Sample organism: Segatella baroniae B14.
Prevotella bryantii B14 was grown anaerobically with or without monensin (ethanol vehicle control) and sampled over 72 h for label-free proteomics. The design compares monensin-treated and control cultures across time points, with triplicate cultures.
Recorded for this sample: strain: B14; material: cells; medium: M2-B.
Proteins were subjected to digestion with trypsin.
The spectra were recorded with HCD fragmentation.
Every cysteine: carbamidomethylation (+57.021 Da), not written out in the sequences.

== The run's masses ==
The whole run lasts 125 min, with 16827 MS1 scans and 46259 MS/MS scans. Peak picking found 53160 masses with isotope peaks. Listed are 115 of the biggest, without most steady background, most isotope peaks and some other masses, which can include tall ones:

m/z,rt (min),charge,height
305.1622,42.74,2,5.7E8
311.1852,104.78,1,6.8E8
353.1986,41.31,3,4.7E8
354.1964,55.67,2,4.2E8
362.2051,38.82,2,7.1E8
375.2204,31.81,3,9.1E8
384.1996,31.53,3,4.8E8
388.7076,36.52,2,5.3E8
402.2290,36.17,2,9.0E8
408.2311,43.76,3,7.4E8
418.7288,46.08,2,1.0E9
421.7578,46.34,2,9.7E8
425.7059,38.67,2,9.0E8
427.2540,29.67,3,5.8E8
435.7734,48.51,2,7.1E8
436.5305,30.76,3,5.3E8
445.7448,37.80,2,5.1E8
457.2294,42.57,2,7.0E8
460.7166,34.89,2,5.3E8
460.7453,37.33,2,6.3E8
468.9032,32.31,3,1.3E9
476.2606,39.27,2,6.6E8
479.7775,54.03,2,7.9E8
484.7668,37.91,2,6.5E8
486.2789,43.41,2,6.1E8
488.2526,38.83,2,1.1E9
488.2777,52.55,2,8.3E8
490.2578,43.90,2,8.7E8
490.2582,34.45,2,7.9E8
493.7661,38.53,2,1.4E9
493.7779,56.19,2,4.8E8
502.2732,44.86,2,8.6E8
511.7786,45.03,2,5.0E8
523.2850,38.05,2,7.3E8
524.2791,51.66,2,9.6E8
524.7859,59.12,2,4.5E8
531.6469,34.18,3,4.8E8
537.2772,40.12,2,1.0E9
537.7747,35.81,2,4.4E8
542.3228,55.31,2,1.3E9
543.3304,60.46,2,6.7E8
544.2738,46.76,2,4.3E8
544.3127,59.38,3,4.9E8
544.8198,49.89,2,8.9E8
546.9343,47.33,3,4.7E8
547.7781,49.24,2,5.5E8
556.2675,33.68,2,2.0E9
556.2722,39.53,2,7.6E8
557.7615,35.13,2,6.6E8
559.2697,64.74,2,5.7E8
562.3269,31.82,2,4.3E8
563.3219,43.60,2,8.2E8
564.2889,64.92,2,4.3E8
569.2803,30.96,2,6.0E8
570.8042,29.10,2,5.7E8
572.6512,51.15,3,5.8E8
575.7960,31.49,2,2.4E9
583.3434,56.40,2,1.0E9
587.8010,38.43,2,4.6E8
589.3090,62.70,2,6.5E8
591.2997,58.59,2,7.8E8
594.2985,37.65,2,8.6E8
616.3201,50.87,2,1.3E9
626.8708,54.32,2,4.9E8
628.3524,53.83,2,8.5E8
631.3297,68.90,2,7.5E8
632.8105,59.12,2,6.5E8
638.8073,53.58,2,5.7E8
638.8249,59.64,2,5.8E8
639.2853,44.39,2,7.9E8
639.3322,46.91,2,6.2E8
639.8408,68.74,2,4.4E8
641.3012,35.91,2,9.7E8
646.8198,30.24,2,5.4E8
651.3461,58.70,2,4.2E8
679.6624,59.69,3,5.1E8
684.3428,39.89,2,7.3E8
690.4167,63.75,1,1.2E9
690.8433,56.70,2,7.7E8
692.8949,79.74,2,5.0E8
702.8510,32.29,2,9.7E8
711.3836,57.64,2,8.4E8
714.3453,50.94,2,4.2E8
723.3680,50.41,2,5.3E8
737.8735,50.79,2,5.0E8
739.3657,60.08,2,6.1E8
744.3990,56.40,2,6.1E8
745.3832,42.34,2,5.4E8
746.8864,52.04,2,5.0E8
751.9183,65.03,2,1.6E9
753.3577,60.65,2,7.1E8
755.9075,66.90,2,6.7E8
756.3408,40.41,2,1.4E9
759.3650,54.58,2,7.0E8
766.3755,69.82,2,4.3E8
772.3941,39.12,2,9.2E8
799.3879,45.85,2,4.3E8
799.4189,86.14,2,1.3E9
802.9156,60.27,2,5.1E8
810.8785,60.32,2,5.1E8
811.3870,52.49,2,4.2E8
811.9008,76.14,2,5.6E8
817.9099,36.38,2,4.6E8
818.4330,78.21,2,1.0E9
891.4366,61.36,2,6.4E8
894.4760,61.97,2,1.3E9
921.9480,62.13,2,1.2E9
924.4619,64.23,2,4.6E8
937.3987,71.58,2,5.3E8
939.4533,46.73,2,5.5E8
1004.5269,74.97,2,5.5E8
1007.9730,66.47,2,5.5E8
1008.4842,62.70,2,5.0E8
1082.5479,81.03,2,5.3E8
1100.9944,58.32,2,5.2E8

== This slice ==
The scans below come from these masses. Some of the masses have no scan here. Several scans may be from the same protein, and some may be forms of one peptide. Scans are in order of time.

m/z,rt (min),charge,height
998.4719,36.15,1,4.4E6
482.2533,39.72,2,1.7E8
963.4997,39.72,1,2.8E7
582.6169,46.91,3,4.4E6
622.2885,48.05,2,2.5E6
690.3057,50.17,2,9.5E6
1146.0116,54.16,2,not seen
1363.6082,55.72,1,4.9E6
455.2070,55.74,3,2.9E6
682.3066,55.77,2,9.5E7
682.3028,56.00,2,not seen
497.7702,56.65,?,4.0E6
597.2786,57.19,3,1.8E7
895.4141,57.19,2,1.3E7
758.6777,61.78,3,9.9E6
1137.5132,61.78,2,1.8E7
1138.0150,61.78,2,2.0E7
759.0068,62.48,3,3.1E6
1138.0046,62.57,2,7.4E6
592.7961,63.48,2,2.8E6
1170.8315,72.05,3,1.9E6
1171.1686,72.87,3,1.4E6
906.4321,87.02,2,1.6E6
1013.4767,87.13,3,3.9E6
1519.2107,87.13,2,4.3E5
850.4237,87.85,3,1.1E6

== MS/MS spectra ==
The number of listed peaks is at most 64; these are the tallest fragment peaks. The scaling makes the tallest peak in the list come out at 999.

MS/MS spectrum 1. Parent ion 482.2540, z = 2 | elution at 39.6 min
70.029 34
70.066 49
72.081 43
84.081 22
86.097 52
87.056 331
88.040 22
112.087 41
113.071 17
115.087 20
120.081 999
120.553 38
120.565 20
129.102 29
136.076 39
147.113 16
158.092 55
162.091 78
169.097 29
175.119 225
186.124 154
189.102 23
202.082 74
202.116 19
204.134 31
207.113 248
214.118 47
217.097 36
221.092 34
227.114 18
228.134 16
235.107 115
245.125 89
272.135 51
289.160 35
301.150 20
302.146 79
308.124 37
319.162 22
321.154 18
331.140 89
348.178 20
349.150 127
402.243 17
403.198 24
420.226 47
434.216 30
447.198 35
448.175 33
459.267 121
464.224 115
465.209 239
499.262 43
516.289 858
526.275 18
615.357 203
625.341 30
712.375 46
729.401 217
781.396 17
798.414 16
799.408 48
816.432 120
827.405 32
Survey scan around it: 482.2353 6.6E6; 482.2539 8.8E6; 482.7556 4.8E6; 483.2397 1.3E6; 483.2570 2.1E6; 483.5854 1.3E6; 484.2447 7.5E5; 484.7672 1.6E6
Assignments: y1 = 175.119, y2 = 289.160, y3 = 402.243, y4 = 459.267, y5 = 516.289, y6 = 615.357, y7 = 729.401, y8 = 816.432, b2 = 235.107, b3 = 349.150, y1-NH3 = 158.092, y2-NH3 = 272.135, y5-NH3 = 499.262, y7-NH3 = 712.375, y8-H2O = 798.414, y8-NH3 = 799.408, b2-H2O = 217.097, b3-H2O = 331.140, a2 = 207.113, a3 = 321.154, internal NV-CO = 186.124, internal SN = 202.082, internal NV = 214.118, internal LN = 228.134, internal SNV = 301.150, V immonium = 72.081, L/I immonium = 86.097, N immonium = 87.056, R-NH3 immonium = 112.087, F immonium = 120.081
Proposed peptide: FSNVGGLNR 0.99
Protein: Uncharacterized protein (PBR_1849, D8DUU6, Segatella baroniae)

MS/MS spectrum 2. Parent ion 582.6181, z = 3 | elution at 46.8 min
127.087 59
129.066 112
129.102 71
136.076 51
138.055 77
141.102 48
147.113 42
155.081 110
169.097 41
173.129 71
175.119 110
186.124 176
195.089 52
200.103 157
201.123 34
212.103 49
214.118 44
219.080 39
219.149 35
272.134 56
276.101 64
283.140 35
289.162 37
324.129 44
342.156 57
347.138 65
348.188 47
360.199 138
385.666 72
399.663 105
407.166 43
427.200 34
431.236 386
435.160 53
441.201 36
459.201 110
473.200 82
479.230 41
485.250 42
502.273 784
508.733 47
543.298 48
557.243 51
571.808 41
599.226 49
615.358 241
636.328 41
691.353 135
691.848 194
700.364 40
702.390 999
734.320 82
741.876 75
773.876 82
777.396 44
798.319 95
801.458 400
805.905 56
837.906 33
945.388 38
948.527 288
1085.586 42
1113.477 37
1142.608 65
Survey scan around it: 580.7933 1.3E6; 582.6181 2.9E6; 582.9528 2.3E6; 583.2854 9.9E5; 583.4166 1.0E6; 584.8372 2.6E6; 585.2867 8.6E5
Assignments: y1 = 175.119, y2 = 289.162, y3 = 360.199, y4 = 431.236, y5 = 502.273, y6 = 615.358, y7 = 702.390, y8 = 801.458, y9 = 948.527, y10 = 1085.586, y10(2+) = 543.298, y11 = 1142.608, y11(2+) = 571.808, y12(2+) = 636.328, y13(2+) = 700.364, y14(2+) = 773.876, y16(2+) = 837.906, b2 = 129.066, b3 = 200.103, b4 = 347.138, b8 = 798.319, b8(2+) = 399.663, b9 = 945.388, b9(2+) = 473.200, y2-NH3 = 272.134, y5-NH3 = 485.250, y13-H2O(2+) = 691.353, y13-NH3(2+) = 691.848, y14-CH4SO(2+) = 741.876, y16-CH4SO(2+) = 805.905, b4-CH4SO = 283.140, b8-CH4SO = 734.320, b11-H2O = 1113.477, b11-H2O(2+) = 557.243, internal SI-CO = 173.129, internal GH = 195.089, internal SI = 201.123, internal AAA = 214.118, internal AM[+15.9949] = 219.080, internal M[+15.9949]Q = 276.101, internal EGH = 324.129, internal GHF = 342.156
Proposed peptide: AGAM[+15.9949]QEGHFVSIAAANR 0.99
Protein: Uncharacterized protein (PBR_1849, D8DUU6, Segatella baroniae)

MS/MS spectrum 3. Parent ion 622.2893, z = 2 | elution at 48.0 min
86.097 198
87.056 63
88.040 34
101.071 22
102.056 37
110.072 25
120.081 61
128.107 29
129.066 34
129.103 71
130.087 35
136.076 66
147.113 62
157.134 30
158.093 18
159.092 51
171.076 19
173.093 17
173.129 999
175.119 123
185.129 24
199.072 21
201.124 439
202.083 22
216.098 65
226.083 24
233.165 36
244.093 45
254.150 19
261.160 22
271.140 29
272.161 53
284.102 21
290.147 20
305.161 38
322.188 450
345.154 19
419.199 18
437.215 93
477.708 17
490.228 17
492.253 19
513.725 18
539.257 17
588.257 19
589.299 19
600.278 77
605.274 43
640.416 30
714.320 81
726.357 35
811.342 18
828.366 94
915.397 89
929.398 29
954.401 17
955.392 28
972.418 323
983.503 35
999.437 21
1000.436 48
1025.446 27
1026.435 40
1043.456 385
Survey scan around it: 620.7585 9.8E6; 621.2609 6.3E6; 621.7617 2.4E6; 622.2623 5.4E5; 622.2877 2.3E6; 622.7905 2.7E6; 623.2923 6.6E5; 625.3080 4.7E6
Assignments: y1 = 175.119, y2 = 322.188, y3 = 437.215, y4 = 600.278, y5 = 714.320, y6 = 828.366, y7 = 915.397, y8 = 972.418, y9 = 1043.456, b2 = 201.124, b3 = 272.161, y1-NH3 = 158.093, y2-NH3 = 305.161, y6-NH3 = 811.342, y8-H2O = 954.401, y8-NH3 = 955.392, y8-H2O(2+) = 477.708, y9-H2O = 1025.446, y9-NH3 = 1026.435, b3-H2O = 254.150, a2 = 173.129, internal AG-CO = 101.071, internal AG = 129.066, internal LA-CO = 157.134, internal LA = 185.129, internal SN = 202.083, internal AGS = 216.098, L/I immonium = 86.097, N immonium = 87.056, D immonium = 88.040, F immonium = 120.081, Y immonium = 136.076
Proposed peptide: SLAGSNNYDFR 0.99
Protein: Uncharacterized protein (PBR_1849, D8DUU6, Segatella baroniae)

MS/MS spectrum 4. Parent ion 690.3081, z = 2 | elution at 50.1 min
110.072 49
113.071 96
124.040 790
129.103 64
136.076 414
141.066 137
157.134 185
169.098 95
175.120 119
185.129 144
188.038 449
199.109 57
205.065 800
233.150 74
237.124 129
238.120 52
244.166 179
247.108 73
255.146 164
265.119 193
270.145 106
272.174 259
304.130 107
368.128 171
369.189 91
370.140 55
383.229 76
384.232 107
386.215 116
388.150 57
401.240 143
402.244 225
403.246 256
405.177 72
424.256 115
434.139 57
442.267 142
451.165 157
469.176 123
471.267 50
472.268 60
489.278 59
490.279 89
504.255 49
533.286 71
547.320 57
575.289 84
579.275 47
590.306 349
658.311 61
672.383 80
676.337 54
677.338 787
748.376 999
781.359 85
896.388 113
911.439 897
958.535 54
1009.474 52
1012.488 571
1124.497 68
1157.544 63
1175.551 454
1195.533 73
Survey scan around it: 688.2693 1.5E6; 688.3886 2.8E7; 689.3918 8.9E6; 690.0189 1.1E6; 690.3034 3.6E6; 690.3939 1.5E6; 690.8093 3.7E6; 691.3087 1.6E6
Assignments: y1 = 175.120, y2 = 272.174, y3 = 386.215, y4 = 533.286, y5 = 590.306, y6 = 677.338, y7 = 748.376, y8 = 911.439, y9 = 1012.488, y10 = 1175.551, b2 = 205.065, b3 = 368.128, b4 = 469.176, y2-NH3 = 255.146, y3-NH3 = 369.189, y10-H2O = 1157.544, y10-H2O(2+) = 579.275, b2-CH4SO = 141.066, b3-CH4SO = 304.130, b4-CH4SO = 405.177, b4-H2O = 451.165, precursor-CH4SO(2+) = 658.311, internal YT-CO = 237.124, internal YT-H2O = 247.108, internal YT = 265.119, Y immonium = 136.076
Proposed peptide: GM[+15.9949]YTYASGFNPR 0.99
Protein: Uncharacterized protein (PBR_1849, D8DUU6, Segatella baroniae)
Probable second peptide in the scan: ALADLDNYNTNR/2 at m/z 690.33, with b2 = 185.129, y4 = 504.255, y6 = 781.359, y7 = 896.388, y8 = 1009.474, y9 = 1124.497, y10 = 1195.533

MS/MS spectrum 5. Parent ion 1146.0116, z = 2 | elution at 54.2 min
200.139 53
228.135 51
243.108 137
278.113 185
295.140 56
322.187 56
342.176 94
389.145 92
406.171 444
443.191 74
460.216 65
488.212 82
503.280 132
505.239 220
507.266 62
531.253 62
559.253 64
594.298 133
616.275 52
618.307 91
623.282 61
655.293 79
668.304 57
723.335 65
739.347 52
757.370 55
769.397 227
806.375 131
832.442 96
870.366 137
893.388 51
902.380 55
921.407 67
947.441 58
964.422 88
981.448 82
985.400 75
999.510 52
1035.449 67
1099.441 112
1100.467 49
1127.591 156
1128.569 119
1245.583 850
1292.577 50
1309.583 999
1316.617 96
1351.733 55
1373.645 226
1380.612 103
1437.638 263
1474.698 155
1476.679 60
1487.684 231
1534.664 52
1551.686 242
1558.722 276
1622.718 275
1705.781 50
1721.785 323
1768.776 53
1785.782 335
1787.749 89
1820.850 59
Assignments: y2 = 322.187, y4 = 507.266, y5 = 594.298, y6 = 723.335, y7 = 870.366, y8 = 985.400, y9 = 1099.441, y11 = 1309.583, y11(2+) = 655.293, y12 = 1380.612, y13 = 1437.638, y14 = 1551.686, y15 = 1622.718, y16 = 1785.782, y16(2+) = 893.388, b2 = 278.113, b3 = 406.171, b4 = 505.239, b5 = 668.304, b9 = 981.448, y7-CH4SO = 806.375, y8-CH4SO = 921.407, y9-CH4SO = 1035.449, y11-CH4SO = 1245.583, y12-CH4SO = 1316.617, y13-CH4SO = 1373.645, y14-CH4SO = 1487.684, y14-NH3 = 1534.664, y15-CH4SO = 1558.722, y16-CH4SO = 1721.785, y17-CH4SO = 1820.850, b3-NH3 = 389.145, b4-NH3 = 488.212, b9-NH3 = 964.422, internal QV-CO = 200.139, internal QV = 228.135, internal NQ = 243.108, internal NQV = 342.176
Proposed peptide: YNQVYANGAPLNDM[+15.9949]ESGQFR via the M+1 peak 0.99
Protein: Uncharacterized protein (PBR_1849, D8DUU6, Segatella baroniae)

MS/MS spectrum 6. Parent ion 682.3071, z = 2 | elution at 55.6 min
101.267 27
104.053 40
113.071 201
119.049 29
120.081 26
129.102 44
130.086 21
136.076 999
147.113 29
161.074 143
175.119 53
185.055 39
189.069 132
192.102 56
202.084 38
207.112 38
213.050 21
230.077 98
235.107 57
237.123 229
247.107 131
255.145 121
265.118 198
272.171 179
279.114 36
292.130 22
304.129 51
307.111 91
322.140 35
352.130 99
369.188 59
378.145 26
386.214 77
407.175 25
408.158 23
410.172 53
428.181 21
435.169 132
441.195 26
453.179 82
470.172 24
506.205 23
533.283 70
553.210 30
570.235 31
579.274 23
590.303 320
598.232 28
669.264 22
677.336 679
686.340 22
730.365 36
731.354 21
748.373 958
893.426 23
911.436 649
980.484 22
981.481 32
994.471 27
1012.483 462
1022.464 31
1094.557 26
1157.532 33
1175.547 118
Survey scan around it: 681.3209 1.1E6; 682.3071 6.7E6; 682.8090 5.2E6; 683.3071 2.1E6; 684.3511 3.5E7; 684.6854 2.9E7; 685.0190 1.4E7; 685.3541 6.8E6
Relative to scan 4, the neutral mass is about 16.00 Da lighter. Shared peaks include that scan's y3, y4, y5, y6, y7, y8, y9 and y10. Moved by the same mass: that scan's b2 to 189.069, b3 to 352.130, b4 to 453.179.
Assignments: y1 = 175.119, y2 = 272.171, y3 = 386.214, y4 = 533.283, y5 = 590.303, y6 = 677.336, y7 = 748.373, y8 = 911.436, y9 = 1012.483, y10 = 1175.547, b2 = 189.069, b3 = 352.130, b4 = 453.179, y2-NH3 = 255.145, y3-NH3 = 369.188, y7-H2O = 730.365, y8-H2O = 893.426, y9-H2O = 994.471, y10-H2O = 1157.532, y10-H2O(2+) = 579.274, b4-H2O = 435.169, b5-H2O = 598.232, b6-H2O = 669.264, a2 = 161.074, internal YA-CO = 207.112, internal YA = 235.107, internal YT-CO = 237.123, internal YT-H2O = 247.107, internal YT = 265.118, internal SGF = 292.130, internal YAS-H2O = 304.129, internal YAS = 322.140, internal YTY-H2O = 410.172, internal YTY = 428.181, M immonium = 104.053, F immonium = 120.081, Y immonium = 136.076
Proposed peptide: GMYTYASGFNPR 0.99
Protein: Uncharacterized protein (PBR_1849, D8DUU6, Segatella baroniae)

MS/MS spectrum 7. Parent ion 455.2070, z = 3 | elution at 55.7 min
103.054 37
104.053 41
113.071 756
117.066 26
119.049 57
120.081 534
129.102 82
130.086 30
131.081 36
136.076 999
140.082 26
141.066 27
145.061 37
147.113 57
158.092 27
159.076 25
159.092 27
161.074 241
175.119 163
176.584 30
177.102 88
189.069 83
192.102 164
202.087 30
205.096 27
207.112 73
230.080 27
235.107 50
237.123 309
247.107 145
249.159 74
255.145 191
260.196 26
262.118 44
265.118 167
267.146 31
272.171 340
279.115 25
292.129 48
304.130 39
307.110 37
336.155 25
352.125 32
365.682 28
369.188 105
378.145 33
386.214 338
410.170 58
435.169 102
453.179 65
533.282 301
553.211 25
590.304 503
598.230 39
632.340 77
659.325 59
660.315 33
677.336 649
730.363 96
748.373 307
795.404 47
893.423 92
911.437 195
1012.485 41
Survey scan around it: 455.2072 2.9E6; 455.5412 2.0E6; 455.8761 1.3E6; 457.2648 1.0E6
Same neutral mass as scan 6, at another charge and at about the same time. Recurring here: that scan's y2, y3, y4, y5, y6, y7, y8 and y9.
Assignments: y1 = 175.119, y2 = 272.171, y3 = 386.214, y4 = 533.282, y4(2+) = 267.146, y5 = 590.304, y6 = 677.336, y7 = 748.373, y8 = 911.437, y9 = 1012.485, b2 = 189.069, b4 = 453.179, y1-NH3 = 158.092, y2-NH3 = 255.145, y3-NH3 = 369.188, y6-H2O = 659.325, y6-NH3 = 660.315, y7-H2O = 730.363, y7-H2O(2+) = 365.682, y8-H2O = 893.423, b4-H2O = 435.169, b5-H2O = 598.230, a2 = 161.074, internal SG-CO = 117.066, internal AS-CO = 131.081, internal AS-H2O = 141.066, internal SG = 145.061, internal AS = 159.076, internal GF-CO = 177.102, internal GF = 205.096, internal YA-CO = 207.112, internal YA = 235.107, internal YT-CO = 237.123, internal YT-H2O = 247.107, internal FN = 262.118, internal YT = 265.118, internal SGF = 292.129, internal TYA = 336.155, M immonium = 104.053, F immonium = 120.081, Y immonium = 136.076
Proposed peptide: GMYTYASGFNPR 0.99
Protein: Uncharacterized protein (PBR_1849, D8DUU6, Segatella baroniae)

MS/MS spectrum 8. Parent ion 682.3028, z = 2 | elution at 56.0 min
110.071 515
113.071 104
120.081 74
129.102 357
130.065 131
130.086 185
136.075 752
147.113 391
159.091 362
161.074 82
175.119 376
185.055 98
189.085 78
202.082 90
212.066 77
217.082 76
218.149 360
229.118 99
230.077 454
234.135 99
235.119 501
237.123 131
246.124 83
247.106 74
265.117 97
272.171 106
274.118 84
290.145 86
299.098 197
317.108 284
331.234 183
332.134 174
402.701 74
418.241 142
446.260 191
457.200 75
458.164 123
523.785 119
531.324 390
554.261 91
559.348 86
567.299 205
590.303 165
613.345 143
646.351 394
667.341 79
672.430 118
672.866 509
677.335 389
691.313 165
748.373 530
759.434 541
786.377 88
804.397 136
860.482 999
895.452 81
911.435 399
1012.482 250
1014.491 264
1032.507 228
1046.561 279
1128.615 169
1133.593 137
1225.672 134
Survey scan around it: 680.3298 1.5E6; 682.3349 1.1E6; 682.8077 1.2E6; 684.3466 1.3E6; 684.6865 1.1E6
The same neutral mass as scan 7, at another charge and at about the same time. The peaks in common include scan 7's y1, y2, y5, y6, y7, y8 and y9.
Assignments: y1 = 175.119, y2 = 272.171, y5 = 590.303, y6 = 677.335, y7 = 748.373, y8 = 911.435, y9 = 1012.482, a2 = 161.074, F immonium = 120.081, Y immonium = 136.075
Proposed peptide: GMYTYASGFNPR 0.90
Protein: Uncharacterized protein (PBR_1849, D8DUU6, Segatella baroniae)

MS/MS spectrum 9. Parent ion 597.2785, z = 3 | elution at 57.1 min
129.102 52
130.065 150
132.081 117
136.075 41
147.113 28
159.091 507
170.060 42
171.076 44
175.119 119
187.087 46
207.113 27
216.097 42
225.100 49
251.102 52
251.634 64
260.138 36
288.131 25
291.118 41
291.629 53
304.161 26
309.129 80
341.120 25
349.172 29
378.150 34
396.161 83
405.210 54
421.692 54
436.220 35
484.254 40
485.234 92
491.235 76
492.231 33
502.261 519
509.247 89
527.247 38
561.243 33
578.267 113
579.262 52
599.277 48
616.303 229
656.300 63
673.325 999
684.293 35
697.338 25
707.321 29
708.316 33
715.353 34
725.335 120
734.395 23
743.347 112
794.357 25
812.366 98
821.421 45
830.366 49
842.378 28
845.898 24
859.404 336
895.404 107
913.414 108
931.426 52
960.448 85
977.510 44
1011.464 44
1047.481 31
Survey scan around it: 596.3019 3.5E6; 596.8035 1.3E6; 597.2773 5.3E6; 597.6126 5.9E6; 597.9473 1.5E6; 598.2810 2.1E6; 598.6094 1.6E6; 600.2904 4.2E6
Assignments: y1 = 175.119, y2 = 304.161, y3 = 405.210, y4 = 502.261, y4(2+) = 251.634, y5 = 616.303, y6 = 673.325, y7 = 859.404, y8 = 960.448, y9 = 1047.481, b3 = 309.129, b4 = 396.161, b5 = 509.247, b7 = 743.347, b9 = 931.426, y4-H2O = 484.254, y4-NH3 = 485.234, y5-NH3 = 599.277, y6-NH3 = 656.300, y7-NH3 = 842.378, y7-NH3(2+) = 421.692, b3-H2O = 291.118, b4-H2O = 378.150, b5-H2O = 491.235, b6-H2O = 578.267, b7-H2O = 725.335, b8-H2O = 812.366, b9-H2O = 913.414, a7 = 715.353, internal HS = 225.100, internal TW-CO = 260.138, internal TW = 288.131, W immonium = 159.091
Proposed peptide: NGHSLSFSTWGNPTER 0.99
Protein: Uncharacterized protein (PBR_1849, D8DUU6, Segatella baroniae)

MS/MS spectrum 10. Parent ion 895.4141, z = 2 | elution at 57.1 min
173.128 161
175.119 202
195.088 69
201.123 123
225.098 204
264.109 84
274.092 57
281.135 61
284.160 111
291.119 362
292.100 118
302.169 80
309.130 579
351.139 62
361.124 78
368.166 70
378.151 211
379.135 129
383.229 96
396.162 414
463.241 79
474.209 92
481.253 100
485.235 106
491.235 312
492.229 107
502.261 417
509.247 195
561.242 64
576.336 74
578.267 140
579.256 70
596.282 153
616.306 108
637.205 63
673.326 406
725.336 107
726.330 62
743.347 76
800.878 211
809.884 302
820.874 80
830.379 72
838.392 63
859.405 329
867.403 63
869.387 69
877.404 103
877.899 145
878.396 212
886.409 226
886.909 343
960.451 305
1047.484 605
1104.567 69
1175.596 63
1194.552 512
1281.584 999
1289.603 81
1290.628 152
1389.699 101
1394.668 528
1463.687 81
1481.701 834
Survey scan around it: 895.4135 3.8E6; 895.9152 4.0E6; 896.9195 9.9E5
Same neutral mass as scan 9, in a different charge state and at about the same time. Shared peaks include that scan's b7, y1, y4, y5, y6, y7, y8 and y9.
Assignments: y1 = 175.119, y4 = 502.261, y5 = 616.306, y6 = 673.326, y7 = 859.405, y8 = 960.451, y9 = 1047.484, y10 = 1194.552, y11 = 1281.584, y12 = 1394.668, y13 = 1481.701, y14(2+) = 809.884, y15(2+) = 838.392, b3 = 309.130, b4 = 396.162, b5 = 509.247, b6 = 596.282, b7 = 743.347, b8 = 830.379, y4-NH3 = 485.235, y13-H2O = 1463.687, y14-H2O(2+) = 800.878, b3-H2O = 291.119, b4-H2O = 378.151, b4-NH3 = 379.135, b5-H2O = 491.235, b6-H2O = 578.267, b6-NH3 = 579.256, b7-H2O = 725.336, a3 = 281.135, a4 = 368.166, a5 = 481.253, precursor-H2O(2+) = 886.409, precursor-NH3(2+) = 886.909, internal SL-CO = 173.128, internal GH = 195.088, internal SL = 201.123, internal HS = 225.098
Proposed peptide: NGHSLSFSTWGNPTER 0.99
Protein: Uncharacterized protein (PBR_1849, D8DUU6, Segatella baroniae)

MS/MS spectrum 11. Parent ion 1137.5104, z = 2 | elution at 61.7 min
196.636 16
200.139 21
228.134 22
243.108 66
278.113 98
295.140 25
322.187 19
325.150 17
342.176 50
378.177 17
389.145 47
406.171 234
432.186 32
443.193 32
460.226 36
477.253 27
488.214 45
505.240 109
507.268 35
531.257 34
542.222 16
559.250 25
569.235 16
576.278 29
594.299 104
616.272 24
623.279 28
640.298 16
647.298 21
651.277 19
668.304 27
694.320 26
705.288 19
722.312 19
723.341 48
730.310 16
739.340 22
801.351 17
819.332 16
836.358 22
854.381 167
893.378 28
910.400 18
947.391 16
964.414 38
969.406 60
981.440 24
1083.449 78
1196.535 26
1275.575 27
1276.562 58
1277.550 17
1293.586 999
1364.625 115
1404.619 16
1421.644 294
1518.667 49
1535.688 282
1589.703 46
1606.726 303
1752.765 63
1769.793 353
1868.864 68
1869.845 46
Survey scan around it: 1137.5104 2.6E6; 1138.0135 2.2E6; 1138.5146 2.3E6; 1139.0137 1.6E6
Assignments: y2 = 322.187, y4 = 507.268, y5 = 594.299, y6 = 723.341, y7 = 854.381, y8 = 969.406, y9 = 1083.449, y10 = 1196.535, y11 = 1293.586, y11(2+) = 647.298, y12 = 1364.625, y13 = 1421.644, y14 = 1535.688, y15 = 1606.726, y16 = 1769.793, y17 = 1868.864, b2 = 278.113, b3 = 406.171, b4 = 505.240, b5 = 668.304, b6 = 739.340, b8 = 910.400, b9 = 981.440, y11-H2O = 1275.575, y11-NH3 = 1276.562, y13-NH3 = 1404.619, y14-NH3 = 1518.667, y15-NH3 = 1589.703, y16-NH3 = 1752.765, b3-NH3 = 389.145, b4-NH3 = 488.214, b5-NH3 = 651.277, b6-NH3 = 722.312, b7-NH3 = 836.358, b8-NH3 = 893.378, b9-NH3 = 964.414, a3 = 378.177, internal QV-CO = 200.139, internal QV = 228.134, internal NQ = 243.108, internal NQV = 342.176
Proposed peptide: YNQVYANGAPLNDMESGQFR 0.99
Protein: Uncharacterized protein (PBR_1849, D8DUU6, Segatella baroniae)

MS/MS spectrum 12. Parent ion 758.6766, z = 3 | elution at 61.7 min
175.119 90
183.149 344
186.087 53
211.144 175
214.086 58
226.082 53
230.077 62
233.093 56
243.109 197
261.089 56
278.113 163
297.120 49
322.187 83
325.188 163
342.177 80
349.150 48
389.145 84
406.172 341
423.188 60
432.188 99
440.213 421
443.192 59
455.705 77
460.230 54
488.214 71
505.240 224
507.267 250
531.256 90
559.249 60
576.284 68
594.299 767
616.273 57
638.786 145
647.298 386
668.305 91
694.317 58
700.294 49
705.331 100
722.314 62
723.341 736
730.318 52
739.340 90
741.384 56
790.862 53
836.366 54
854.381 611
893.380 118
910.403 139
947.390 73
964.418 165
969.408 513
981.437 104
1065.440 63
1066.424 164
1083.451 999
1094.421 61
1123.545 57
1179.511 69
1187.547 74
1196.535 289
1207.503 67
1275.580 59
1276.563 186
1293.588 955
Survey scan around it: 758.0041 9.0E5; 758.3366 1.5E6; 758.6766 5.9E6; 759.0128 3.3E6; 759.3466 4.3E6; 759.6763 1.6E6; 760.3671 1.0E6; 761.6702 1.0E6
Same neutral mass as scan 11, in a different charge state and at about the same time. Recurring here: scan 11's y5, y6, y7, y8, y9, y10, y11 and y11(2+).
Assignments: y1 = 175.119, y2 = 322.187, y4 = 507.267, y5 = 594.299, y6 = 723.341, y7 = 854.381, y8 = 969.408, y9 = 1083.451, y10 = 1196.535, y11 = 1293.588, y11(2+) = 647.298, b2 = 278.113, b3 = 406.172, b4 = 505.240, b5 = 668.305, b6 = 739.340, b8 = 910.403, b9 = 981.437, y5-H2O = 576.284, y6-H2O = 705.331, y9-H2O = 1065.440, y9-NH3 = 1066.424, y10-NH3 = 1179.511, y11-H2O = 1275.580, y11-NH3 = 1276.563, y11-NH3(2+) = 638.786, b2-NH3 = 261.089, b3-NH3 = 389.145, b4-NH3 = 488.214, b6-NH3 = 722.314, b8-NH3 = 893.380, b9-NH3 = 964.418, internal PL-CO = 183.149, internal AN = 186.087, internal PL = 211.144, internal ND = 230.077, internal NQ = 243.109, internal PLN = 325.188, internal NQV = 342.177, internal YAN = 349.150, internal PLND = 440.213, internal PLNDME = 700.294
Proposed peptide: YNQVYANGAPLNDMESGQFR 0.99
Protein: Uncharacterized protein (PBR_1849, D8DUU6, Segatella baroniae)

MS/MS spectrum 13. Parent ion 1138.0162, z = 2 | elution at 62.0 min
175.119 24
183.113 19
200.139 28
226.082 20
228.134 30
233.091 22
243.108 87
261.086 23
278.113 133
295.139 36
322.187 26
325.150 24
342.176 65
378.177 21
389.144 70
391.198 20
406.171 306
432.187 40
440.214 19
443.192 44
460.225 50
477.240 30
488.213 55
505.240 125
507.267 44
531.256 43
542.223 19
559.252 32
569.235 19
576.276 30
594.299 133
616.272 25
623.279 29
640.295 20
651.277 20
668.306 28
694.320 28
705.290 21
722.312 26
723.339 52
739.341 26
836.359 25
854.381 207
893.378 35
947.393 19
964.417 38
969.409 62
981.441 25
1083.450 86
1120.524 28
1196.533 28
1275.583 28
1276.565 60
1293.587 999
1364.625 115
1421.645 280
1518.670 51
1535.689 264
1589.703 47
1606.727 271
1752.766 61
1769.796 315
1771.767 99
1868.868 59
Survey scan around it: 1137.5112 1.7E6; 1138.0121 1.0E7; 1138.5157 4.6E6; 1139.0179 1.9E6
Assignments: y1 = 175.119, y2 = 322.187, y4 = 507.267, y5 = 594.299, y6 = 723.339, y7 = 854.381, y8 = 969.409, y9 = 1083.450, y10 = 1196.533, y11 = 1293.587, y12 = 1364.625, y13 = 1421.645, y14 = 1535.689, y15 = 1606.727, y16 = 1769.796, y17 = 1868.868, b2 = 278.113, b3 = 406.171, b4 = 505.240, b5 = 668.306, b6 = 739.341, b9 = 981.441, y11-H2O = 1275.583, y11-NH3 = 1276.565, y14-NH3 = 1518.670, y15-NH3 = 1589.703, y16-NH3 = 1752.766, b2-NH3 = 261.086, b3-NH3 = 389.144, b4-NH3 = 488.213, b5-NH3 = 651.277, b6-NH3 = 722.312, b7-NH3 = 836.359, b8-NH3 = 893.378, b9-NH3 = 964.417, a3 = 378.177, internal QV-CO = 200.139, internal QV = 228.134, internal NQ = 243.108, internal NQV = 342.176, internal QVY = 391.198, internal PLND = 440.214
Proposed peptide: YNQVYANGAPLNDMESGQFR via the M+1 peak 0.99
Protein: Uncharacterized protein (PBR_1849, D8DUU6, Segatella baroniae)

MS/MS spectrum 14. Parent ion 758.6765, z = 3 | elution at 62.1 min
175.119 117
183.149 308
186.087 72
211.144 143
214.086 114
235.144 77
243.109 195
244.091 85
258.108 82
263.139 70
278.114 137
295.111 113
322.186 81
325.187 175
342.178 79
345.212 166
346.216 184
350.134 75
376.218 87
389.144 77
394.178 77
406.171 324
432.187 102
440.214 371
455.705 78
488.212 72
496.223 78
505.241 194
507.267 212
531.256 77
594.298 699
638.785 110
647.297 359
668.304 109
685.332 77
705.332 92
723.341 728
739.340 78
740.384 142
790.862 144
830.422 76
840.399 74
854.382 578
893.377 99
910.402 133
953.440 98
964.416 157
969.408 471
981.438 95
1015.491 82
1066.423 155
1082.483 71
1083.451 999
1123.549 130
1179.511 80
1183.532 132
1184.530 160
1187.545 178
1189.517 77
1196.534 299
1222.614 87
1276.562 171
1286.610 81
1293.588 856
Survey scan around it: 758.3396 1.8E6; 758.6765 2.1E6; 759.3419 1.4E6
The same precursor as scan 12 and at about the same time. Shared peaks include that scan's y5, y6, y7, y8, y9, y10, y11 and y11(2+).
Assignments: y1 = 175.119, y2 = 322.186, y4 = 507.267, y5 = 594.298, y6 = 723.341, y7 = 854.382, y8 = 969.408, y9 = 1083.451, y10 = 1196.534, y11 = 1293.588, y11(2+) = 647.297, b2 = 278.114, b3 = 406.171, b4 = 505.241, b5 = 668.304, b6 = 739.340, b8 = 910.402, b9 = 981.438, y6-H2O = 705.332, y9-NH3 = 1066.423, y10-NH3 = 1179.511, y11-NH3 = 1276.562, y11-NH3(2+) = 638.785, b3-NH3 = 389.144, b4-NH3 = 488.212, b8-NH3 = 893.377, b9-NH3 = 964.416, a9 = 953.440, internal PL-CO = 183.149, internal AN = 186.087, internal PL = 211.144, internal VY-CO = 235.144, internal NQ = 243.109, internal VY = 263.139, internal PLN = 325.187, internal NQV = 342.178, internal PLND = 440.214
Proposed peptide: YNQVYANGAPLNDMESGQFR 0.99
Protein: Uncharacterized protein (PBR_1849, D8DUU6, Segatella baroniae)

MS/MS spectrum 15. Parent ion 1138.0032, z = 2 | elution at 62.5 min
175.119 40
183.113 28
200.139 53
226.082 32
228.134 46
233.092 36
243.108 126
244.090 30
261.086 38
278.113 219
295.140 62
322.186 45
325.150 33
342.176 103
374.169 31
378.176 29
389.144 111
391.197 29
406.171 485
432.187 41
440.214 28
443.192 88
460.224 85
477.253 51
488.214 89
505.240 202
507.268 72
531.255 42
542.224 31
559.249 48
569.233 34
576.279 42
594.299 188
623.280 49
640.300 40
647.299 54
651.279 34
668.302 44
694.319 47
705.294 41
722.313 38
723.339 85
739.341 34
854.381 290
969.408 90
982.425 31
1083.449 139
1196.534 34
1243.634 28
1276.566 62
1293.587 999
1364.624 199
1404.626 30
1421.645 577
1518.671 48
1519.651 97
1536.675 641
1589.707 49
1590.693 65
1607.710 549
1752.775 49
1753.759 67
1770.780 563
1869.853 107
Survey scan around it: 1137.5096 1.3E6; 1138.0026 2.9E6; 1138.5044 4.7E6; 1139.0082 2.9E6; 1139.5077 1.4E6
Against scan 12, the neutral mass is about 0.98 Da heavier. Recurring here: scan 12's y4, y5, y6, y8, y9, y10, y11 and y11(2+). Moved by the same mass: scan 12's b9 to 982.425.
Assignments: y1 = 175.119, y2 = 322.186, y4 = 507.268, y5 = 594.299, y6 = 723.339, y8 = 969.408, y9 = 1083.449, y10 = 1196.534, y11 = 1293.587, y11(2+) = 647.299, y12 = 1364.624, y14 = 1536.675, y15 = 1607.710, y16 = 1770.780, y17 = 1869.853, b2 = 278.113, b3 = 406.171, b4 = 505.240, b5 = 668.302, b6 = 739.341, b9 = 982.425, y11-NH3 = 1276.566, y14-H2O = 1518.671, y14-NH3 = 1519.651, y15-H2O = 1589.707, y15-NH3 = 1590.693, y16-H2O = 1752.775, y16-NH3 = 1753.759, b2-NH3 = 261.086, b3-NH3 = 389.144, b4-NH3 = 488.214, b5-NH3 = 651.279, b6-NH3 = 722.313, a3 = 378.176, internal QV-CO = 200.139, internal QV = 228.134, internal NQ = 243.108, internal NQV = 342.176, internal QVY = 391.197, internal PLND = 440.214
Proposed peptide: YNQVYAN[+0.9840]GAPLNDMESGQFR 0.99
Protein: Uncharacterized protein (PBR_1849, D8DUU6, Segatella baroniae)

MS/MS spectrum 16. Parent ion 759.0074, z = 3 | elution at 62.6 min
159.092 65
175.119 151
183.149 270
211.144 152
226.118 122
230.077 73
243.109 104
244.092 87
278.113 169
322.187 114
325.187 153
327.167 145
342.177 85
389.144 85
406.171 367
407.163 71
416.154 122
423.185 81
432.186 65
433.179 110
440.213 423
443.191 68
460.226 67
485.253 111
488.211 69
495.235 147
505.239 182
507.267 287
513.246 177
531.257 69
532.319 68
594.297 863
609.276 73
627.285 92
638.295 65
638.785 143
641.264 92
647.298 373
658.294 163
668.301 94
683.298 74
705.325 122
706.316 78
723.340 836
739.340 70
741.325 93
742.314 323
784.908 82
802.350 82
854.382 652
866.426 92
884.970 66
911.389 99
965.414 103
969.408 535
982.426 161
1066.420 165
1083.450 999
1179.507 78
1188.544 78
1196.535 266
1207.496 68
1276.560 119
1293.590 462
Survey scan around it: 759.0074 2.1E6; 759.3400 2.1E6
Same neutral mass as scan 15, at another charge and at about the same time. Recurring here: scan 15's y4, y5, y6, y8, y9, y10, y11 and y11(2+).
Assignments: y1 = 175.119, y2 = 322.187, y4 = 507.267, y5 = 594.297, y6 = 723.340, y8 = 969.408, y9 = 1083.450, y10 = 1196.535, y11 = 1293.590, y11(2+) = 647.298, b2 = 278.113, b3 = 406.171, b4 = 505.239, b5 = 668.301, b6 = 739.340, b8 = 911.389, b9 = 982.426, y6-H2O = 705.325, y6-NH3 = 706.316, y9-NH3 = 1066.420, y10-NH3 = 1179.507, y11-NH3 = 1276.560, y11-H2O(2+) = 638.295, y11-NH3(2+) = 638.785, b3-NH3 = 389.144, b4-NH3 = 488.211, internal PL-CO = 183.149, internal PL = 211.144, internal GAP = 226.118, internal ND = 230.077, internal NQ = 243.109, internal AN[+0.9840]G = 244.092, internal PLN = 325.187, internal NQV = 342.177, internal PLND = 440.213
Proposed peptide: YNQVYAN[+0.9840]GAPLNDMESGQFR 0.95
Protein: Uncharacterized protein (PBR_1849, D8DUU6, Segatella baroniae)

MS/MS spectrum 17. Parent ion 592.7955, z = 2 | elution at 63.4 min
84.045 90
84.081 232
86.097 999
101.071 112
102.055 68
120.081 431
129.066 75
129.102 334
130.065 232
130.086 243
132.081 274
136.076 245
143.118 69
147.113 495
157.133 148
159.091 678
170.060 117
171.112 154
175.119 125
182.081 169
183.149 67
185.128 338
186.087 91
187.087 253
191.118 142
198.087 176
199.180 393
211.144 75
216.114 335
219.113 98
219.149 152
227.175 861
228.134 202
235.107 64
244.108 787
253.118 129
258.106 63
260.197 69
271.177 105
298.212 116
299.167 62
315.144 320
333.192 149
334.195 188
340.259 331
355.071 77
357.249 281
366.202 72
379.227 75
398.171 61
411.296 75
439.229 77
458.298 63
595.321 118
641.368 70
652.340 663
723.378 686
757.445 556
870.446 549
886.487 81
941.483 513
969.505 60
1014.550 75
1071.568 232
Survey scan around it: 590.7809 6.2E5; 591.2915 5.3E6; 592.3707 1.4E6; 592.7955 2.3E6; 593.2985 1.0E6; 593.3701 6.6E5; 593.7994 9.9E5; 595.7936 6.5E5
Assignments: y1 = 175.119, y3 = 439.229, y5 = 595.321, y6 = 652.340, y7 = 723.378, y8 = 870.446, y9 = 941.483, b2 = 244.108, b3 = 315.144, a2 = 216.114, internal AGG = 186.087, F immonium = 120.081, Y immonium = 136.076, W immonium = 159.091
Proposed peptide: GWAFAGGVTYR 0.99
Protein: Uncharacterized protein (PBR_1849, D8DUU6, Segatella baroniae)

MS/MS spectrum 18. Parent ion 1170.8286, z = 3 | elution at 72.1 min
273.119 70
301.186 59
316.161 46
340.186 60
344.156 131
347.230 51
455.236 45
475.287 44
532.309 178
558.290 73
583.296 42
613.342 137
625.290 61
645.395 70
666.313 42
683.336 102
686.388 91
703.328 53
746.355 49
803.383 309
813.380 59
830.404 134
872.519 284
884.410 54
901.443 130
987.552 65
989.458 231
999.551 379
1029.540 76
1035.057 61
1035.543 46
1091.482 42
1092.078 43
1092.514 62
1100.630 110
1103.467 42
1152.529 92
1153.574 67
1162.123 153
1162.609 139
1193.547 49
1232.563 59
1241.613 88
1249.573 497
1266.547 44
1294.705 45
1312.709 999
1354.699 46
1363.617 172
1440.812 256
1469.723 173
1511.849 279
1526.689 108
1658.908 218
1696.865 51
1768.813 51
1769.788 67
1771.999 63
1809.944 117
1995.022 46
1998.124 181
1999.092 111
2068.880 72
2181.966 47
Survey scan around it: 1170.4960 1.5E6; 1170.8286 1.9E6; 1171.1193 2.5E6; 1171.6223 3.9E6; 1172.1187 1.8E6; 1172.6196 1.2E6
Assignments: y4 = 455.236, y5 = 583.296, y6 = 746.355, y7 = 803.383, y8 = 989.458, y9 = 1152.529, y10 = 1249.573, y10(2+) = 625.290, y11 = 1363.617, y12 = 1526.689, y14 = 1768.813, y17 = 2068.880, y18 = 2181.966, y18(2+) = 1091.482, b4 = 344.156, y10-NH3 = 1232.563, a4 = 316.161, internal SQG = 273.119
Proposed peptide: ASQGASTDEMYWLANDNQYNPYWGYQNGHK via the M+2 peak 0.40; ASQGASTDEMYWLANDN[+0.9840]QYNPYWGYQNGHK via the M+1 peak 0.25; ASQGASTDEMYWLAN[+0.9840]DNQYNPYWGYQNGHK via the M+1 peak 0.10; ASQGASTDEMYWLANDNQ[+0.9840]YNPYWGYQNGHK via the M+1 peak 0.05
The extra dalton could be deamidation or an isotope peak.
Protein: Uncharacterized protein (PBR_1849, D8DUU6, Segatella baroniae)

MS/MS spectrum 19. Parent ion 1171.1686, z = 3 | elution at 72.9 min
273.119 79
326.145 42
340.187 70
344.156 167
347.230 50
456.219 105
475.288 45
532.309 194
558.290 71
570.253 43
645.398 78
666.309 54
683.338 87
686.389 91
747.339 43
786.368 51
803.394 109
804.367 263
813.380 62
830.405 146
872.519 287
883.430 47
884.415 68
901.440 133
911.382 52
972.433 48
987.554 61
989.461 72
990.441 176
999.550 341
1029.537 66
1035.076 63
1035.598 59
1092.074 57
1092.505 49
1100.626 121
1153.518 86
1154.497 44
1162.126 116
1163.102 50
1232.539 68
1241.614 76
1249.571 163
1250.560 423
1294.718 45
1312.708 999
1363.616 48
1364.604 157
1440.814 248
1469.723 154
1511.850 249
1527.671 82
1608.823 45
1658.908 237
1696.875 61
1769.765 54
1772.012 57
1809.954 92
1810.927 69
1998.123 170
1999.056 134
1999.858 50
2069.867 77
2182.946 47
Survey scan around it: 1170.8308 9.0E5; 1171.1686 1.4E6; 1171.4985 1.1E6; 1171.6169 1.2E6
Assignments: y4 = 456.219, y6 = 747.339, y7 = 804.367, y8 = 990.441, y9 = 1153.518, y10 = 1250.560, y11 = 1364.604, y12 = 1527.671, y14 = 1769.765, y17 = 2069.867, y18 = 2182.946, b4 = 344.156, b4-H2O = 326.145, internal SQG = 273.119
Proposed peptide: ASQGASTDEMYWLANDNQYNPYWGYQN[+0.9840]GHK via the M+2 peak 0.90
Protein: Uncharacterized protein (PBR_1849, D8DUU6, Segatella baroniae)

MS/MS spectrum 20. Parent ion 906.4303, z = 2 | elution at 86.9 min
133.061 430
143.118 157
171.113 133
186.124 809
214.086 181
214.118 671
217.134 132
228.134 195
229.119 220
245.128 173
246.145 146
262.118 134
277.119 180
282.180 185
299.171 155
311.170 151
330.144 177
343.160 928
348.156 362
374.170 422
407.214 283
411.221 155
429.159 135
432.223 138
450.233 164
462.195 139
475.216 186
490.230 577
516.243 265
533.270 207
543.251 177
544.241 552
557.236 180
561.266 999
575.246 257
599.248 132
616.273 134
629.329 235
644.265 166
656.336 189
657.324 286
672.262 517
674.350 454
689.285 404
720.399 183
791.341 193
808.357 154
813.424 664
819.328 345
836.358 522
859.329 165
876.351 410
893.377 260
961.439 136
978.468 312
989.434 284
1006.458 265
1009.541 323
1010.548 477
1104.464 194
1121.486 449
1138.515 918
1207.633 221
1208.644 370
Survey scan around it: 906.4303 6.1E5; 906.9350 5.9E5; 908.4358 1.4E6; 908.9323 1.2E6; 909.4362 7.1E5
Assignments: y1 = 133.061, y2 = 246.145, y4 = 450.233, y10 = 1138.515, b2 = 214.118, b3 = 343.160, b4 = 490.230, b5 = 561.266, b6 = 674.350, y2-H2O = 228.134, y2-NH3 = 229.119, y4-H2O = 432.223, y10-NH3 = 1121.486, b5-H2O = 543.251, b5-NH3 = 544.241, b6-H2O = 656.336, b6-NH3 = 657.324, a2 = 186.124, a5 = 533.270, internal GL-CO = 143.118, internal GL = 171.113, internal PF-CO = 217.134, internal PF = 245.128, internal NF = 262.118, internal EF = 277.119, internal ALP = 282.180, internal EFA-H2O = 330.144, internal EFA = 348.156, internal PFE = 374.170, internal PFESN = 575.246, internal PFESNN = 689.285
Proposed peptide: NVEFALPFESNNFGLN 0.99
Protein: Uncharacterized protein (PBR_1849, D8DUU6, Segatella baroniae)

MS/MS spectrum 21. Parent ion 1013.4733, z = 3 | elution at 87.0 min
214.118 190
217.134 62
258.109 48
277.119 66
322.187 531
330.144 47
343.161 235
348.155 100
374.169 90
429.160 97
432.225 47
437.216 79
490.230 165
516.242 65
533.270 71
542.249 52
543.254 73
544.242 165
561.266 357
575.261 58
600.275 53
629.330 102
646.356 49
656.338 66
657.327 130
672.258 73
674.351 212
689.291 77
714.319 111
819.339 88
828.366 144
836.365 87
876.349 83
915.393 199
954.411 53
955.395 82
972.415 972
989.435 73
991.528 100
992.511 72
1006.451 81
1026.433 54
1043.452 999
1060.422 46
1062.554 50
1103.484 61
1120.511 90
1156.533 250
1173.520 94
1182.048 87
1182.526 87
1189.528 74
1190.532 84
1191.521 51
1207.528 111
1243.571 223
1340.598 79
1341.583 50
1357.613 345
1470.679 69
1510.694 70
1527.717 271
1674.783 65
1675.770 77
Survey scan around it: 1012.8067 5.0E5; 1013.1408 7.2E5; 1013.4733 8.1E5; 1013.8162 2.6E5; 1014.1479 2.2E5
Assignments: y2 = 322.187, y3 = 437.216, y4 = 600.275, y5 = 714.319, y6 = 828.366, y7 = 915.393, y8 = 972.415, y9 = 1043.452, y10 = 1156.533, y11 = 1243.571, y12 = 1357.613, y13 = 1470.679, y14 = 1527.717, y15 = 1674.783, y21(2+) = 1182.526, b2 = 214.118, b3 = 343.161, b4 = 490.230, b5 = 561.266, b6 = 674.351, b13 = 1510.694, y8-H2O = 954.411, y8-NH3 = 955.395, y9-NH3 = 1026.433, y12-NH3 = 1340.598, y21-H2O(2+) = 1173.520, b5-H2O = 543.254, b5-NH3 = 544.242, b6-H2O = 656.338, b6-NH3 = 657.327, a5 = 533.270, a6 = 646.356, internal EF = 277.119, internal EFA-H2O = 330.144, internal EFA = 348.155, internal PFE = 374.169, internal NFGL = 432.225
Proposed peptide: NVEFALPFESN[+0.9840]NFGLNSLAGSNNYDFR via the M+1 peak 0.30; NVEFALPFESNNFGLNSLAGSNNYDFR via the M+2 peak 0.30; NVEFALPFESNN[+0.9840]FGLNSLAGSNNYDFR via the M+1 peak 0.25
The extra dalton could be deamidation or an isotope peak.
Protein: Uncharacterized protein (PBR_1849, D8DUU6, Segatella baroniae)

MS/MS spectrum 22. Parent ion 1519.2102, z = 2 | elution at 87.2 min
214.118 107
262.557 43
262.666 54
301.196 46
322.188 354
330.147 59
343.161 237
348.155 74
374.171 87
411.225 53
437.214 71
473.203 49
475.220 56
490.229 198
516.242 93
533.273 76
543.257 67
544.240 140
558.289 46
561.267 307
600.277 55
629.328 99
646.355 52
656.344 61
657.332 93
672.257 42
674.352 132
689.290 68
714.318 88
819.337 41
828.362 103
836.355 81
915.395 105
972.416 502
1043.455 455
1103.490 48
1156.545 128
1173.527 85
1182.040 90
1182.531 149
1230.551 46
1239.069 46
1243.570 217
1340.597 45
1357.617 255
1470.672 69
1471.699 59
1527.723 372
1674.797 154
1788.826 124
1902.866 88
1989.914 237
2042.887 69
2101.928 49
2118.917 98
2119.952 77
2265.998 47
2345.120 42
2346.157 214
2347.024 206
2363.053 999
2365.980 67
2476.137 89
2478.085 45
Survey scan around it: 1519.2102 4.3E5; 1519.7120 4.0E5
Assignments: y2 = 322.188, y3 = 437.214, y4 = 600.277, y5 = 714.318, y6 = 828.362, y7 = 915.395, y8 = 972.416, y9 = 1043.455, y10 = 1156.545, y11 = 1243.570, y12 = 1357.617, y14 = 1527.723, y15 = 1674.797, y16 = 1788.826, y17 = 1902.866, y18 = 1989.914, y19 = 2118.917, y20 = 2265.998, y21 = 2363.053, y21(2+) = 1182.040, y22 = 2476.137, b2 = 214.118, b3 = 343.161, b4 = 490.229, b5 = 561.267, b6 = 674.352, y12-NH3 = 1340.597, y19-NH3 = 2101.928, y21-NH3(2+) = 1173.527, b4-NH3 = 473.203, b5-H2O = 543.257, b5-NH3 = 544.240, b6-H2O = 656.344, b6-NH3 = 657.332, a5 = 533.273, a6 = 646.355, internal EFA-H2O = 330.147, internal EFA = 348.155, internal PFE = 374.171, internal PFESNN = 689.290
Proposed peptide: NVEFALPFESNNFGLNSLAGSNNYDFR via the M+1 peak 0.99
Protein: Uncharacterized protein (PBR_1849, D8DUU6, Segatella baroniae)

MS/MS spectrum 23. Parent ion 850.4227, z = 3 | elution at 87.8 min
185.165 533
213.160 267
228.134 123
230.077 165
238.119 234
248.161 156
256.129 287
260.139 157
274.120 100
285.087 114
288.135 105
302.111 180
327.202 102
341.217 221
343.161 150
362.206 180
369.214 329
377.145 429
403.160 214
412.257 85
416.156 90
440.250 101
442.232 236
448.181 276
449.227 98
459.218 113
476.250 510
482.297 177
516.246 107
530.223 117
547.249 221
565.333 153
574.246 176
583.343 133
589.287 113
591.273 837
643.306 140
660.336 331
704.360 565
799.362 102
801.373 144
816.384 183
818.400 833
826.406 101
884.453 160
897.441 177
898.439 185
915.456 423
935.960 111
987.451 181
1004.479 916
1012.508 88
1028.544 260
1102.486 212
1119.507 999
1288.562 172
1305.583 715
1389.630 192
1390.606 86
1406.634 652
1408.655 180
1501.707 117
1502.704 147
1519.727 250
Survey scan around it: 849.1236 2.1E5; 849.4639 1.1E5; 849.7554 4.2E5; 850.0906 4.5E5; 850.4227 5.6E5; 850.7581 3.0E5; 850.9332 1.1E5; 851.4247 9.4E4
Assignments: y2 = 248.161, y3 = 362.206, y4 = 476.250, y5 = 591.273, y6 = 704.360, y7 = 818.400, y8 = 1004.479, y9 = 1119.507, y10 = 1305.583, y11 = 1406.634, y12 = 1519.727, b2 = 213.160, b3 = 327.202, b4 = 442.232, b6 = 660.336, b9 = 915.456, b10 = 1028.544, y4-NH3 = 459.218, y5-NH3 = 574.246, y7-NH3 = 801.373, y8-NH3 = 987.451, y9-NH3 = 1102.486, y10-NH3 = 1288.562, y12-H2O = 1501.707, y12-NH3 = 1502.704, y16-NH3(2+) = 935.960, b6-NH3 = 643.306, b8-H2O = 826.406, b9-H2O = 897.441, b9-NH3 = 898.439, a2 = 185.165, internal IN = 228.134, internal ND = 230.077, internal APS-H2O = 238.119, internal APS = 256.129, internal TW-CO = 260.139, internal WD-CO = 274.120, internal TW = 288.135, internal WD = 302.111, internal IND = 343.161, internal PSAI = 369.214, internal NDF = 377.145, internal TWD = 403.160, internal DWN = 416.156, internal NDFA = 448.181, internal PSAIL = 482.297, internal LTWD = 516.246, internal PSAILT = 583.343
Proposed peptide: VINDFAPSAILTWDWNIDNNTK via the M+2 peak 0.99
Protein: Uncharacterized protein (PBR_1849, D8DUU6, Segatella baroniae)

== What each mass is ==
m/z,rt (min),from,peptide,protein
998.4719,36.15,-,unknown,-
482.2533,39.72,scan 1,FSNVGGLNR,Uncharacterized protein (D8DUU6)
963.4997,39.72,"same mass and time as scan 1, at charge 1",FSNVGGLNR,Uncharacterized protein (D8DUU6)
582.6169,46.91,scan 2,AGAM[+15.9949]QEGHFVSIAAANR,Uncharacterized protein (D8DUU6)
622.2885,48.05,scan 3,SLAGSNNYDFR,Uncharacterized protein (D8DUU6)
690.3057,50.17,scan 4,GM[+15.9949]YTYASGFNPR,Uncharacterized protein (D8DUU6)
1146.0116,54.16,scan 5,YNQVYANGAPLNDM[+15.9949]ESGQFR via the M+1 peak,Uncharacterized protein (D8DUU6)
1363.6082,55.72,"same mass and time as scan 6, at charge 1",GMYTYASGFNPR,Uncharacterized protein (D8DUU6)
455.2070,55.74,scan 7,GMYTYASGFNPR,Uncharacterized protein (D8DUU6)
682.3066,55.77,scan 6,GMYTYASGFNPR,Uncharacterized protein (D8DUU6)
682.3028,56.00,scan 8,GMYTYASGFNPR,Uncharacterized protein (D8DUU6)
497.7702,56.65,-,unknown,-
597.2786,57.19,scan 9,NGHSLSFSTWGNPTER,Uncharacterized protein (D8DUU6)
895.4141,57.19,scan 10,NGHSLSFSTWGNPTER,Uncharacterized protein (D8DUU6)
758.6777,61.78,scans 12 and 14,YNQVYANGAPLNDMESGQFR,Uncharacterized protein (D8DUU6)
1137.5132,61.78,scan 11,YNQVYANGAPLNDMESGQFR,Uncharacterized protein (D8DUU6)
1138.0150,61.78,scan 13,YNQVYANGAPLNDMESGQFR via the M+1 peak,Uncharacterized protein (D8DUU6)
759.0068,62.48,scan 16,YNQVYAN[+0.9840]GAPLNDMESGQFR,Uncharacterized protein (D8DUU6)
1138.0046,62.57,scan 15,YNQVYAN[+0.9840]GAPLNDMESGQFR,Uncharacterized protein (D8DUU6)
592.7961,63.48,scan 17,GWAFAGGVTYR,Uncharacterized protein (D8DUU6)
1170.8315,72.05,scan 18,ASQGASTDEMYWLANDNQYNPYWGYQNGHK via the M+2 peak (uncertain),Uncharacterized protein (D8DUU6)
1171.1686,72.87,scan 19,ASQGASTDEMYWLANDNQYNPYWGYQN[+0.9840]GHK via the M+2 peak,Uncharacterized protein (D8DUU6)
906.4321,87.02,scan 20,NVEFALPFESNNFGLN,Uncharacterized protein (D8DUU6)
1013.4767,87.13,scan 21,NVEFALPFESN[+0.9840]NFGLNSLAGSNNYDFR via the M+1 peak (uncertain),Uncharacterized protein (D8DUU6)
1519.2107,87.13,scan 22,NVEFALPFESNNFGLNSLAGSNNYDFR via the M+1 peak,Uncharacterized protein (D8DUU6)
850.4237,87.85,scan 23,VINDFAPSAILTWDWNIDNNTK via the M+2 peak,Uncharacterized protein (D8DUU6)

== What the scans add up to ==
- Scans 1, 2, 3, 4, 5, 6, 7, 8, 9, 10, 11, 12, 13, 14, 15, 16, 17, 18, 19, 20, 21, 22 and 23: 11 peptides of Uncharacterized protein (PBR_1849, D8DUU6, Segatella baroniae). These scans cover residues 88-116, 120-163, 169-191, 218-263 and 268-289 of its 849 residues.